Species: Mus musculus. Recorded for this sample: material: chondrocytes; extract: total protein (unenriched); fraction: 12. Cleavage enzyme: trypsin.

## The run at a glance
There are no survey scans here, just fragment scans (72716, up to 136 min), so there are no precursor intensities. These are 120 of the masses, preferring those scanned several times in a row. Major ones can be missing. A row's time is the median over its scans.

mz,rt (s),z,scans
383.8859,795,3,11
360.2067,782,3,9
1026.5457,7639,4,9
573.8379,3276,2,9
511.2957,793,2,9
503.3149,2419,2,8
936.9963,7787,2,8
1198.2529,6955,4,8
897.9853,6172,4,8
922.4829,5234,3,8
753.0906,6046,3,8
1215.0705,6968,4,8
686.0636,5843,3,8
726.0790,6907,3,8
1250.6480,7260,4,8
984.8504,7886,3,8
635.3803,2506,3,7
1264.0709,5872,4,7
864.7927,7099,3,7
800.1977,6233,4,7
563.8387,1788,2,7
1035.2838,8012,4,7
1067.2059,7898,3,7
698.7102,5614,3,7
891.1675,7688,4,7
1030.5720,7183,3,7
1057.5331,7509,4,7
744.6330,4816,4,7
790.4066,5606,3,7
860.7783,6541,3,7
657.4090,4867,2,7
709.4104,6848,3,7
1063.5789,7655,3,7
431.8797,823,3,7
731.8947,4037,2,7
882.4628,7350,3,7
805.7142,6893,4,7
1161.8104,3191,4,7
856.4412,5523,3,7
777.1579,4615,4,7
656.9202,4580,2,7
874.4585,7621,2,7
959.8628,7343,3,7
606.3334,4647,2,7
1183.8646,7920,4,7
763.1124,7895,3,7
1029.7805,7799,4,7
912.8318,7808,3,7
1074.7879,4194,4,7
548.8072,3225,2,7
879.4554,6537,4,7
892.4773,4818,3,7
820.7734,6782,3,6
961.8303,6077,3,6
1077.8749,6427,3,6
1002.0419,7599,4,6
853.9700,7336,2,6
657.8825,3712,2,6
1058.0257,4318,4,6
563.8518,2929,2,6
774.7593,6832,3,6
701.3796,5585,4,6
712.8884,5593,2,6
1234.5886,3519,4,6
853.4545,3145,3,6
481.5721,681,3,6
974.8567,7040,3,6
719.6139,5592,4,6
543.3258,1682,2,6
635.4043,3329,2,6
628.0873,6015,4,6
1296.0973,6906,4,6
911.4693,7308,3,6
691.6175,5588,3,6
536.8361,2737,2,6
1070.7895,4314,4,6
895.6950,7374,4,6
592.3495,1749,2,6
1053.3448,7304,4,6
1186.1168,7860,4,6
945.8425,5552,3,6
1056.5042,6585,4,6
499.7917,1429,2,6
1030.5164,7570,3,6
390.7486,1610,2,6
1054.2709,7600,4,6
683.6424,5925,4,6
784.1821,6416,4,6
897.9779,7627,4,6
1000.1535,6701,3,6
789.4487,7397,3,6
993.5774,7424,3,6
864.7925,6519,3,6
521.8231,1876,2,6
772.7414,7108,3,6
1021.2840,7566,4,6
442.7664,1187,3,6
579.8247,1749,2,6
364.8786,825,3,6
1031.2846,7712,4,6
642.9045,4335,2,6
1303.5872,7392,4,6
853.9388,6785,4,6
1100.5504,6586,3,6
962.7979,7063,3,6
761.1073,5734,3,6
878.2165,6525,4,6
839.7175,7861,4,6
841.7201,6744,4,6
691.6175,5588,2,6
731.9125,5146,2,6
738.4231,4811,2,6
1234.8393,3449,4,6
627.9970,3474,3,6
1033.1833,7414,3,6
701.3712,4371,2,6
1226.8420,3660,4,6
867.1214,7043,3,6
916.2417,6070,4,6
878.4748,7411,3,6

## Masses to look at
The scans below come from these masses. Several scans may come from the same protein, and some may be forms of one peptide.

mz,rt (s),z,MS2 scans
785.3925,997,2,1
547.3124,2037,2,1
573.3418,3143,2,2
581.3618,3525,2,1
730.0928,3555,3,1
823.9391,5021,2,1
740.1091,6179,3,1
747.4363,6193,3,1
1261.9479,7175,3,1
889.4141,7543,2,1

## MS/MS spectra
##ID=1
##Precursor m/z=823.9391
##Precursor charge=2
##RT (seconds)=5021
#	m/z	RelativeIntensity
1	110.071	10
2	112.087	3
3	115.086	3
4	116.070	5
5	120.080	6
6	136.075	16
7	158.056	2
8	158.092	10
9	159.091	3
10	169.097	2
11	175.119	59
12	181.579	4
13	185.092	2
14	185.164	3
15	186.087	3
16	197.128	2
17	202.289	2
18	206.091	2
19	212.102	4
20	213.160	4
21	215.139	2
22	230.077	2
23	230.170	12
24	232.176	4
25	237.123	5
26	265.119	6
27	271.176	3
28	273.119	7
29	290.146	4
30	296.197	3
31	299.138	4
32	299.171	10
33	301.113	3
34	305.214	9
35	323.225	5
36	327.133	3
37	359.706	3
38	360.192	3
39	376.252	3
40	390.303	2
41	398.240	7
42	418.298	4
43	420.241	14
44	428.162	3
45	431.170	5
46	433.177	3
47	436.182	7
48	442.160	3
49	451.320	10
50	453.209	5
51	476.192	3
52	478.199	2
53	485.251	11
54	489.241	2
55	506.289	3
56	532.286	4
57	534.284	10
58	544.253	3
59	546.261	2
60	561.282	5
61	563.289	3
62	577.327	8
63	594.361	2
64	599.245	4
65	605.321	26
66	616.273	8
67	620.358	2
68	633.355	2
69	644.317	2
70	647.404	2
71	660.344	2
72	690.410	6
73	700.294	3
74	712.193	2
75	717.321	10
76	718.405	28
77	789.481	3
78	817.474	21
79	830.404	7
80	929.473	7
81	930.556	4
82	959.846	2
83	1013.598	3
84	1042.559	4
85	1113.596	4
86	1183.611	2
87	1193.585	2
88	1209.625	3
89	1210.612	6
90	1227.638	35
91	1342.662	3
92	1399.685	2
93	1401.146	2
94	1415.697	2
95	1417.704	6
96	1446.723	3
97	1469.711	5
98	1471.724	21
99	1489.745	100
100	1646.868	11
Peptide candidates:
#1 [TMTpro]-DNALVITYYDR | confident
Protein: Zinc finger protein ZPR1 (Zpr1, Q62384)
What each peak is: 175.119 = y1; 290.146 = y2; 453.209 = y3; 616.273 = y4; 717.321 = y5; 830.404 = y6; 929.473 = y7; 1042.559 = y8; 1113.596 = y9; 1227.638 = y10; 420.241 = b1; 534.284 = b2; 605.321 = b3; 718.405 = b4; 817.474 = b5; 930.556 = b6; 158.092 = y1-NH3; 273.119 = y2-NH3; 436.182 = y3-NH3; 599.245 = y4-NH3; 700.294 = y5-NH3; 1209.625 = y10-H2O; 1210.612 = y10-NH3; 1013.598 = b7-H2O; 506.289 = a2; 577.327 = a3; 690.410 = a4; 789.481 = a5; 1646.868 = precursor; 185.164 = int LV-CO; 186.087 = int NA; 197.128 = int IT-H2O; 213.160 = int LV; 215.139 = int IT; 237.123 = int TY-CO; 265.119 = int TY; 299.138 = int YY-CO; 299.171 = int NAL; 327.133 = int YY; 398.240 = int NALV; 442.160 = int YYD; 112.087 = imm. R-NH3; 136.075 = imm. Y; 305.214 = whole tag

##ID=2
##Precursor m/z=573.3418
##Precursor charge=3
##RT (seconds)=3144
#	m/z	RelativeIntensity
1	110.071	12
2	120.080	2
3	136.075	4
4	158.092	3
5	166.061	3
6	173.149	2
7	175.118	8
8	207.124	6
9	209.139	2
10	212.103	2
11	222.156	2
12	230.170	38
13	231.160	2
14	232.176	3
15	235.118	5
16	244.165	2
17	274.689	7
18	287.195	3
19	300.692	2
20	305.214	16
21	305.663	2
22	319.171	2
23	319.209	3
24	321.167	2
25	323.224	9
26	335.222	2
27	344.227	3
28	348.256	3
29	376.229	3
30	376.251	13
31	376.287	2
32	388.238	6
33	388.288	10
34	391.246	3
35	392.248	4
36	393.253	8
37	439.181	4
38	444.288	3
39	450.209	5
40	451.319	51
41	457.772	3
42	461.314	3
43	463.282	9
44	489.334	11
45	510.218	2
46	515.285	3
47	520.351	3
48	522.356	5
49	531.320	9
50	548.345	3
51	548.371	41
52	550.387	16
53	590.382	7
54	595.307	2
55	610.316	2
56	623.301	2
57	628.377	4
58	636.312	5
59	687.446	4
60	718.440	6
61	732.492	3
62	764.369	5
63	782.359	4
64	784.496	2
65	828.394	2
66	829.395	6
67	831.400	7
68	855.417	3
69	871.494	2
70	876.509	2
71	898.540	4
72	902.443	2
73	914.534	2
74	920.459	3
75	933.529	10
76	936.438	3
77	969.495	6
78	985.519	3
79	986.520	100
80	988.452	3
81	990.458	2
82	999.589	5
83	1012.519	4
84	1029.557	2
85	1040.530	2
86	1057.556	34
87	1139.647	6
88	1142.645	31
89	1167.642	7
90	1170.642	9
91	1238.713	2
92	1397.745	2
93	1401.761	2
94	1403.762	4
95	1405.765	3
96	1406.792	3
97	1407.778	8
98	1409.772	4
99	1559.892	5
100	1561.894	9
Peptide candidates:
#1 [TMTpro]-RSPPEDAIPK[TMTpro] | confident
Protein: Regulator of chromosome condensation (Rcc1, Q8VE37)
What each peak is: 451.319 = y1; 548.371 = y2; 274.689 = y2++; 732.492 = y4; 461.314 = b1; 231.160 = b1++; 548.345 = b2; 871.494 = b5; 986.520 = b6; 1057.556 = b7; 1170.642 = b8; 531.320 = b2-NH3; 628.377 = b3-NH3; 969.495 = b6-NH3; 1040.530 = b7-NH3; 520.351 = a2; 1029.557 = a7; 1142.645 = a8; 439.181 = int PPED; 510.218 = int PPEDA; 623.301 = int PPEDAI; 305.214 = whole tag

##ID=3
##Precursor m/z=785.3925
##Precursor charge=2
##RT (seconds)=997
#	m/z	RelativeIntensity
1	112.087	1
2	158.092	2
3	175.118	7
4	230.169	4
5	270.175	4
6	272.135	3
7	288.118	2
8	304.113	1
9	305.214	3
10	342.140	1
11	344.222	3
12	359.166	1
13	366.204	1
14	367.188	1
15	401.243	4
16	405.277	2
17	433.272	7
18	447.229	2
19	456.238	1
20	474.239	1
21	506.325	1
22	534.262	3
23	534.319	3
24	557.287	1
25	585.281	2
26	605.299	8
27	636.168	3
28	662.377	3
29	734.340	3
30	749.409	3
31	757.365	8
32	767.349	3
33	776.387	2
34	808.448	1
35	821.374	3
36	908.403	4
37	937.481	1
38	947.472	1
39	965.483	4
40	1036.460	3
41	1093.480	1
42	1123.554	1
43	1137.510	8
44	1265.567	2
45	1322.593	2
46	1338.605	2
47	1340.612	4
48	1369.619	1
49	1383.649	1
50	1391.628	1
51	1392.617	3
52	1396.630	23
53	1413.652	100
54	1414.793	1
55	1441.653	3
Peptide candidates:
#1 [TMTpro]-QTQSSEASASNR | confident
Protein: E3 ubiquitin-protein ligase RNF115 (Rnf115, Q9D0C1)
What each peak is: 175.118 = y1; 447.229 = y4; 534.262 = y5; 605.299 = y6; 734.340 = y7; 821.374 = y8; 908.403 = y9; 1036.460 = y10; 1137.510 = y11; 433.272 = b1; 534.319 = b2; 662.377 = b3; 749.409 = b4; 965.483 = b6; 1123.554 = b8; 158.092 = y1-NH3; 272.135 = y2-NH3; 359.166 = y3-NH3; 947.472 = b6-H2O; 405.277 = a1; 506.325 = a2; 776.387 = precursor-H2O++; 288.118 = int SEA; 304.113 = int SSE; 112.087 = imm. R-NH3; 305.214 = whole tag

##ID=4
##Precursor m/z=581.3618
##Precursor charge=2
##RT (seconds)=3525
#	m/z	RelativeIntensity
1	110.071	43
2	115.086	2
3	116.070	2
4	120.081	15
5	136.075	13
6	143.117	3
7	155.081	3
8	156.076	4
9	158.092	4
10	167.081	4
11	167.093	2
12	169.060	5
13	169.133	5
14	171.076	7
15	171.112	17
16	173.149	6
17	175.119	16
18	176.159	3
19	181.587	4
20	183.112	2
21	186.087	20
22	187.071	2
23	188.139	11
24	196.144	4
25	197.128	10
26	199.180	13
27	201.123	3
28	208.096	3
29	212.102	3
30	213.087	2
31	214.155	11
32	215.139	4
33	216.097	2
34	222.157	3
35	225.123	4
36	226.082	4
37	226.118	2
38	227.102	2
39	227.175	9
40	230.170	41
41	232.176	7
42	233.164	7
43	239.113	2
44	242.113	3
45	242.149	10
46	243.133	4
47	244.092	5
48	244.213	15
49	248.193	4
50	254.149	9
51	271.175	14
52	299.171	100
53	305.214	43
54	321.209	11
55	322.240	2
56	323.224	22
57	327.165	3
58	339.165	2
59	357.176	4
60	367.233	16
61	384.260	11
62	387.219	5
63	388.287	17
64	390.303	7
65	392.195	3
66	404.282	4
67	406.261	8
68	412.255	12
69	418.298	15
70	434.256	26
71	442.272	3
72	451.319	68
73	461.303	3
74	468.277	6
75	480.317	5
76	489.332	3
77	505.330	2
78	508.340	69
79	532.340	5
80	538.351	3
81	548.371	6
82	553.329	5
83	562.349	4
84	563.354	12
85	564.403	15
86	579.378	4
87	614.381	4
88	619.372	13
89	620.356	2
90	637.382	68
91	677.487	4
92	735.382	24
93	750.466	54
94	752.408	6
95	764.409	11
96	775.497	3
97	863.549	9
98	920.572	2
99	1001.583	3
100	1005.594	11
Peptide candidates:
#1 LGQIIEGK[TMTpro] | confident
Protein: Zinc finger protein ZPR1 (Zpr1, Q62384)
What each peak is: 451.319 = y1; 508.340 = y2; 637.382 = y3; 750.466 = y4; 863.549 = y5; 171.112 = b2; 299.171 = b3; 412.255 = b4; 619.372 = y3-H2O; 620.356 = y3-NH3; 143.117 = a2; 271.175 = a3; 384.260 = a4; 305.214 = whole tag

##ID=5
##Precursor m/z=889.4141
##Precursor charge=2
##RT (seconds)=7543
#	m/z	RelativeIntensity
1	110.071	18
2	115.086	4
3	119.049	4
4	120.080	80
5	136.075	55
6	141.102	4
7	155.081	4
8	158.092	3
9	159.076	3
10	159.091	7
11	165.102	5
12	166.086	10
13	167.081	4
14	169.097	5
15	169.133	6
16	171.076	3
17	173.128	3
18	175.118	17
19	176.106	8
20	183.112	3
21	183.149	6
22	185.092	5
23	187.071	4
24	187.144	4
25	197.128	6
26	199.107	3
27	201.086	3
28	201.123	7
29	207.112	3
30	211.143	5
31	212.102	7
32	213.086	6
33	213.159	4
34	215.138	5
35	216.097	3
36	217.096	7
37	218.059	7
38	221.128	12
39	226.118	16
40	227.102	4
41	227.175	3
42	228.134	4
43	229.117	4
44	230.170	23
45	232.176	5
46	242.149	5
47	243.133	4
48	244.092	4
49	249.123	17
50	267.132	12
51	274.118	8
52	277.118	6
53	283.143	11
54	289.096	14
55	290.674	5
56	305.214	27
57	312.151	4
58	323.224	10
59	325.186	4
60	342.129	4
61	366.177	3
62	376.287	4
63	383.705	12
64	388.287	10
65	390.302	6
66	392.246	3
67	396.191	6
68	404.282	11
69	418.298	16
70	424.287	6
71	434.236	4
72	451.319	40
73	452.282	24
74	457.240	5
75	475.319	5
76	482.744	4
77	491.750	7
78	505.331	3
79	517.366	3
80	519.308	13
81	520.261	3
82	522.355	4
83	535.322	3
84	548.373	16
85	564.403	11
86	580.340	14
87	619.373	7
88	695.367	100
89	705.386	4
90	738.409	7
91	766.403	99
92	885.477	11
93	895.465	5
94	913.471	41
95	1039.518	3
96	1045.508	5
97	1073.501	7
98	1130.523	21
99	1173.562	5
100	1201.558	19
Peptide candidates:
#1 [TMTpro]-FQDAFC[Carbamidomethyl]GAYFTF | confident
Protein: Regulator of chromosome condensation (Rcc1, Q8VE37)
What each peak is: 166.086 = y1; 267.132 = y2; 452.282 = b1; 580.340 = b2; 695.367 = b3; 766.403 = b4; 913.471 = b5; 1073.501 = b6; 1130.523 = b7; 1201.558 = b8; 249.123 = y2-H2O; 396.191 = y3-H2O; 895.465 = b5-H2O; 424.287 = a1; 738.409 = a4; 885.477 = a5; 1045.508 = a6; 1173.562 = a8; 159.076 = int DA-CO; 187.071 = int DA; 216.097 = int QD-CO; 218.059 = int C[Carbamidomethyl]G; 244.092 = int QD; 289.096 = int C[Carbamidomethyl]GA; 120.080 = imm. F; 136.075 = imm. Y; 305.214 = whole tag

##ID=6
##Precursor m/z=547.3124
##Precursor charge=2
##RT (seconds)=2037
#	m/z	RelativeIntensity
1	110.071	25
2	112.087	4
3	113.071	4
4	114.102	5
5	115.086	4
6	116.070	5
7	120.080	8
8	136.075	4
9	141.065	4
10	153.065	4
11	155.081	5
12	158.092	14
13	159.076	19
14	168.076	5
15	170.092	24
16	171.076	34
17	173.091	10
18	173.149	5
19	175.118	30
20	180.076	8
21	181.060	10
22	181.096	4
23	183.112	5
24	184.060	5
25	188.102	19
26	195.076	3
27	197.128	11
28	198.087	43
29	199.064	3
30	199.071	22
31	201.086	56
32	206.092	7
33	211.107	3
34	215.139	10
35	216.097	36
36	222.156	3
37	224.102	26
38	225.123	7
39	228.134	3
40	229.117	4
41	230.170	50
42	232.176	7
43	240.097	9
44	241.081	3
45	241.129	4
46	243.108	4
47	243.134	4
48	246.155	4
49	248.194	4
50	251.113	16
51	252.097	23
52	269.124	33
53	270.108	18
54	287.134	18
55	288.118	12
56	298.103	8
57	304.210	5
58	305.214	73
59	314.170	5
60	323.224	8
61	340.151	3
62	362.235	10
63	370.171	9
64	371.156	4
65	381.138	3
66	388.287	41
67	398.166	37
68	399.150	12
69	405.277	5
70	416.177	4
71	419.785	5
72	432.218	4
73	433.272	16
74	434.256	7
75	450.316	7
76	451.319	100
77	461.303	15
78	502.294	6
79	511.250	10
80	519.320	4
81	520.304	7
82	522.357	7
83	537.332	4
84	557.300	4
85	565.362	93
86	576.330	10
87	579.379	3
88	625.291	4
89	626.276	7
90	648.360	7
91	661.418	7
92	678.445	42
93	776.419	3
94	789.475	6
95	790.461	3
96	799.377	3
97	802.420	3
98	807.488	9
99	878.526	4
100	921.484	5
Peptide candidates:
#1 QSAELNK[TMTpro] | confident
Protein: Kinectin (Ktn1, Q61595)
What each peak is: 451.319 = y1; 565.362 = y2; 678.445 = y3; 807.488 = y4; 878.526 = y5; 216.097 = b2; 287.134 = b3; 416.177 = b4; 661.418 = y3-NH3; 789.475 = y4-H2O; 790.461 = y4-NH3; 198.087 = b2-H2O; 199.071 = b2-NH3; 269.124 = b3-H2O; 270.108 = b3-NH3; 398.166 = b4-H2O; 399.150 = b4-NH3; 511.250 = b5-H2O; 625.291 = b6-H2O; 626.276 = b6-NH3; 188.102 = a2; 288.118 = int SAE; 314.170 = int AEL; 305.214 = whole tag

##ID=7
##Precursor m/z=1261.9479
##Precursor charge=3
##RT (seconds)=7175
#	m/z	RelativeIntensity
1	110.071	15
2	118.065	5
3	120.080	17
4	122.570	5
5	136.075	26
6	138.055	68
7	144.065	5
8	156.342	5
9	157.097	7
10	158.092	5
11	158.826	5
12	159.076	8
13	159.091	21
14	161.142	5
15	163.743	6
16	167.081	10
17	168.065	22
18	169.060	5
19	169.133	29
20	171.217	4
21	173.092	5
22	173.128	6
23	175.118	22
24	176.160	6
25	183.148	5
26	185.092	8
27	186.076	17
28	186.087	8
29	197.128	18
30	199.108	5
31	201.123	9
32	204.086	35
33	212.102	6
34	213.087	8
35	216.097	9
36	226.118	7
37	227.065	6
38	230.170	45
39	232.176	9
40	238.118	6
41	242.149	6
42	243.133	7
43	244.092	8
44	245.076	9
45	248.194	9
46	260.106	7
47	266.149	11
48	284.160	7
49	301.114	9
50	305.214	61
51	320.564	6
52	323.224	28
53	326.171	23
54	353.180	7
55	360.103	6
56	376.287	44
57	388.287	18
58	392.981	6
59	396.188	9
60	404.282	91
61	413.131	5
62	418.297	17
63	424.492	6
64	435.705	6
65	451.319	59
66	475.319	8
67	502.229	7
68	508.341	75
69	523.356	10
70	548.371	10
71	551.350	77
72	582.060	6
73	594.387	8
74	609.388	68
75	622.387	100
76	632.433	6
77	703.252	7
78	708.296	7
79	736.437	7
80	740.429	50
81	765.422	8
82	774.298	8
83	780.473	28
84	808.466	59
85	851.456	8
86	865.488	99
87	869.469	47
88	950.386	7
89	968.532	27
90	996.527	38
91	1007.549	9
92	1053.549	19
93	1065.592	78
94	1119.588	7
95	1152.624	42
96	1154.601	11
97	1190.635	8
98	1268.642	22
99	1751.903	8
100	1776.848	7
Peptide candidates:
#1 [TMTpro]-VFAWGMGTNYQLGTGQDEDAWSPVEMTGK[TMTpro] | confident
Protein: Regulator of chromosome condensation (Rcc1, Q8VE37)
What each peak is: 451.319 = y1; 508.341 = y2; 609.388 = y3; 740.429 = y4; 869.469 = y5; 968.532 = y6; 1065.592 = y7; 1152.624 = y8; 404.282 = b1; 551.350 = b2; 622.387 = b3; 808.466 = b4; 865.488 = b5; 996.527 = b6; 1053.549 = b7; 1154.601 = b8; 1268.642 = b9; 851.456 = y5-H2O; 376.287 = a1; 523.356 = a2; 594.387 = a3; 780.473 = a4; 157.097 = int SP-CO; 158.092 = int GQ-CO; 159.076 = int GT; 167.081 = int SP-H2O; 169.133 = int PV-CO; 185.092 = int SP; 186.087 = int GQ; 197.128 = int PV; 216.097 = int TN; 227.065 = int DE-H2O; 242.149 = int QL; 244.092 = int QD; 245.076 = int DE; 266.149 = int SPV-H2O; 284.160 = int SPV; 301.114 = int GQD; 326.171 = int PVE; 360.103 = int DED; 120.080 = imm. F; 136.075 = imm. Y; 159.091 = imm. W; 305.214 = whole tag

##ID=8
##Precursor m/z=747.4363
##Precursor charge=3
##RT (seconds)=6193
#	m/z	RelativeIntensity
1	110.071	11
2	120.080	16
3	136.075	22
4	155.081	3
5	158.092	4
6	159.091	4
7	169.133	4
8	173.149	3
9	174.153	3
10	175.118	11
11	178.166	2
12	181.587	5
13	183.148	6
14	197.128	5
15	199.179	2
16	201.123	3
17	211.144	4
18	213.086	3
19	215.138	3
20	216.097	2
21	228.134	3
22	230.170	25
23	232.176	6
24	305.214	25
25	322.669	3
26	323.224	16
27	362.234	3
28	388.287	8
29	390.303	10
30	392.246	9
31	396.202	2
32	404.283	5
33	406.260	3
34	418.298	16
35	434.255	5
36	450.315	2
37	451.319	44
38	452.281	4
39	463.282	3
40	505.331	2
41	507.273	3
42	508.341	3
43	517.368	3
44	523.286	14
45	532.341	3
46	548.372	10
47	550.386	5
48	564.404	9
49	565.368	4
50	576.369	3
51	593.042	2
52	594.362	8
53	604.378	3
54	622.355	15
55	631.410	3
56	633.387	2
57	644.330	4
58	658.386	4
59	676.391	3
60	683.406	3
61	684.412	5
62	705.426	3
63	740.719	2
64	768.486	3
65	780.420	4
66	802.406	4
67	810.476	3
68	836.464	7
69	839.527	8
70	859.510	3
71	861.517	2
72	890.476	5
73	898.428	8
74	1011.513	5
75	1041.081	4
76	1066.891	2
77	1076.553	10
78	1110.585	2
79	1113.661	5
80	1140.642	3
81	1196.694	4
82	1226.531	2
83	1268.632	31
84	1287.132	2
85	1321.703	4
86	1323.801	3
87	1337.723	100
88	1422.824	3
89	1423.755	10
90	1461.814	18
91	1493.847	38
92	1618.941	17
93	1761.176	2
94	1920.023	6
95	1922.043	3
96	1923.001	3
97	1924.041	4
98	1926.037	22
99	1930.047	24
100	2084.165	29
Peptide candidates:
#1 [TMTpro]-SMVPVQVQLDAPVVK[TMTpro], carrying a sodium ion in place of a proton (+21.982 Da) at an undetermined site | probable
Protein: Regulator of chromosome condensation (Rcc1, Q8VE37)
What each peak is: 451.319 = y1; 550.386 = y2; 1422.824 = y10; 1618.941 = y12; 859.510 = y13++; 392.246 = b1; 523.286 = b2; 622.355 = b3; 1423.755 = b10; 594.362 = a3; 305.214 = whole tag

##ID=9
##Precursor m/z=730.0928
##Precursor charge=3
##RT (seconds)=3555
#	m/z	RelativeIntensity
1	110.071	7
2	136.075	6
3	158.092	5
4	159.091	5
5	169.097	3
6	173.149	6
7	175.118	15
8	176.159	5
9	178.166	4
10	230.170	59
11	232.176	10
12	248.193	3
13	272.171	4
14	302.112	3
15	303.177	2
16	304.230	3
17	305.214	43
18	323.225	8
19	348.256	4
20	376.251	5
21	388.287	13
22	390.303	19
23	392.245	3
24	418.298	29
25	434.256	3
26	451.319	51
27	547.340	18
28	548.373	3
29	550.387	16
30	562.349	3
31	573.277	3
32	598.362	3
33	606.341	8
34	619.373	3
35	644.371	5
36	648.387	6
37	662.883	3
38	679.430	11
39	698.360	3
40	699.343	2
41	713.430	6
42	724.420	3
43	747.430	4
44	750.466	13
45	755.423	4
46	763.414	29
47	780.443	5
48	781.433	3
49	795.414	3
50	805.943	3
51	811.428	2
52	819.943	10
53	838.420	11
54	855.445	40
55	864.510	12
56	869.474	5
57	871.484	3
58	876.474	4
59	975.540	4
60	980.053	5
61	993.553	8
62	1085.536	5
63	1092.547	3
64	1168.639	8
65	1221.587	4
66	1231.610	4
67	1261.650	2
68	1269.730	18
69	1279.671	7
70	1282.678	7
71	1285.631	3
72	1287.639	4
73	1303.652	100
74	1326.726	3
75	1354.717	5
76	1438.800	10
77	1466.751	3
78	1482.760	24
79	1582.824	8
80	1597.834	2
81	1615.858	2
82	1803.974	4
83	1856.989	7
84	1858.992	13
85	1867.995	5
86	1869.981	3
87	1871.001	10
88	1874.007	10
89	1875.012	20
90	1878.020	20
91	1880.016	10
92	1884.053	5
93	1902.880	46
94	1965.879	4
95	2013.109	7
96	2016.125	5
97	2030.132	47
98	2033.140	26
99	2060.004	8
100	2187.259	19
Peptide candidates:
#1 [TMTpro]-IETDK[TMTpro]ENAEVK[TMTpro] | confident
Protein: Kinectin (Ktn1, Q61595)
What each peak is: 451.319 = y1; 550.387 = y2; 679.430 = y3; 750.466 = y4; 864.510 = y5; 993.553 = y6; 713.430 = y7++; 418.298 = b1; 547.340 = b2; 648.387 = b3; 763.414 = b4; 598.362 = b5++; 662.883 = b6++; 1438.800 = b7; 755.423 = b8++; 819.943 = b9++; 869.474 = b10++; 975.540 = y6-H2O; 811.428 = b9-NH3++; 390.303 = a1; 724.420 = precursor-NH3+++; 747.430 = int K[TMTpro]ENA; 305.214 = whole tag
Likely interfering peptide: [TMTpro]-ATEPPAWTGAR, charge 2, m/z 730.89; its peaks: 175.118 = y1; 303.177 = y3; 606.341 = b3; 855.445 = y8; 871.484 = b6; 1085.536 = y10

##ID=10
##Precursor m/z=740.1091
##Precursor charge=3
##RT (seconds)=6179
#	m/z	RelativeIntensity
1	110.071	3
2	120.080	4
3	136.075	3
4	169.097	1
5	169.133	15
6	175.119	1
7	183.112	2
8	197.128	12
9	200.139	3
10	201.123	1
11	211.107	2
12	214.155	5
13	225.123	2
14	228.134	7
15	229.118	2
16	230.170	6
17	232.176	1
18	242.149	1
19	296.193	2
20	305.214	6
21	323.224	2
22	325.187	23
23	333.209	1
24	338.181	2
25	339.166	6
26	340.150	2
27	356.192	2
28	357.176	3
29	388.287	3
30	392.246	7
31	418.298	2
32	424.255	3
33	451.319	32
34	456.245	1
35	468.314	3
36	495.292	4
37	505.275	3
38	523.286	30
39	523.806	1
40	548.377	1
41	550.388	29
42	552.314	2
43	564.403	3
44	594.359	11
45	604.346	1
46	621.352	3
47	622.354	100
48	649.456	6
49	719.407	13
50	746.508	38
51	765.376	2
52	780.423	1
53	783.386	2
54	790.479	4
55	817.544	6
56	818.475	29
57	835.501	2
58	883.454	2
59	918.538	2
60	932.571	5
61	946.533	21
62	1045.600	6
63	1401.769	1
Compared with scan 8, the neutral mass is about 21.98 Da lighter. The peaks in common include that scan's b1, b2, b3, y1 and y2. Moved by the same mass: scan 8's b10 to 1401.769.
Peptide candidates:
#1 [TMTpro]-SMVPVQVQLDAPVVK[TMTpro] | confident
Protein: Regulator of chromosome condensation (Rcc1, Q8VE37)
What each peak is: 451.319 = y1; 550.388 = y2; 649.456 = y3; 746.508 = y4; 817.544 = y5; 932.571 = y6; 392.246 = b1; 523.286 = b2; 622.354 = b3; 719.407 = b4; 818.475 = b5; 946.533 = b6; 1045.600 = b7; 1401.769 = b10; 505.275 = b2-H2O; 604.346 = b3-H2O; 495.292 = a2; 594.359 = a3; 790.479 = a5; 918.538 = a6; 169.097 = int AP; 169.133 = int VP-CO; 197.128 = int VP; 200.139 = int VQ-CO; 201.123 = int LD-CO; 214.155 = int QL-CO; 228.134 = int VQ; 229.118 = int LD; 242.149 = int QL; 325.187 = int PVQ; 356.192 = int QVQ; 357.176 = int QLD; 424.255 = int VPVQ; 456.245 = int VQLD; 552.314 = int PVQVQ; 305.214 = whole tag

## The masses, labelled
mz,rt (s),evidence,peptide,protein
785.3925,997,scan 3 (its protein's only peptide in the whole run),[TMTpro]-QTQSSEASASNR,Rnf115 (rests on one peptide)
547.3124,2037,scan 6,QSAELNK[TMTpro],Ktn1
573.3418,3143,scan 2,[TMTpro]-RSPPEDAIPK[TMTpro],Rcc1
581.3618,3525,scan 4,LGQIIEGK[TMTpro],Zpr1
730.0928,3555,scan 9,[TMTpro]-IETDK[TMTpro]ENAEVK[TMTpro],Ktn1
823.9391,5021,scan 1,[TMTpro]-DNALVITYYDR,Zpr1
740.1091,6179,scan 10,[TMTpro]-SMVPVQVQLDAPVVK[TMTpro],Rcc1
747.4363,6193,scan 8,"[TMTpro]-SMVPVQVQLDAPVVK[TMTpro] plus a sodium ion in place of a proton (+21.982 Da), site not determined",Rcc1
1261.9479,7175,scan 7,[TMTpro]-VFAWGMGTNYQLGTGQDEDAWSPVEMTGK[TMTpro],Rcc1
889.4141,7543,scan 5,[TMTpro]-FQDAFC[Carbamidomethyl]GAYFTF,Rcc1

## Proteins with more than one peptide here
- Scans 1 and 4: 2 peptides of Zinc finger protein ZPR1 (Zpr1, Q62384). These scans cover residues 214-224 and 391-398 of its 459 residues.
- Scans 2, 5, 7, 8 and 10: 4 peptides of Regulator of chromosome condensation (Rcc1, Q8VE37). These scans cover residues 10-19, 162-176, 242-253 and 366-394 of its 421 residues.
- Scans 6 and 9: 2 peptides of Kinectin (Ktn1, Q61595). These scans cover residues 276-286 and 447-453 of its 1327 residues.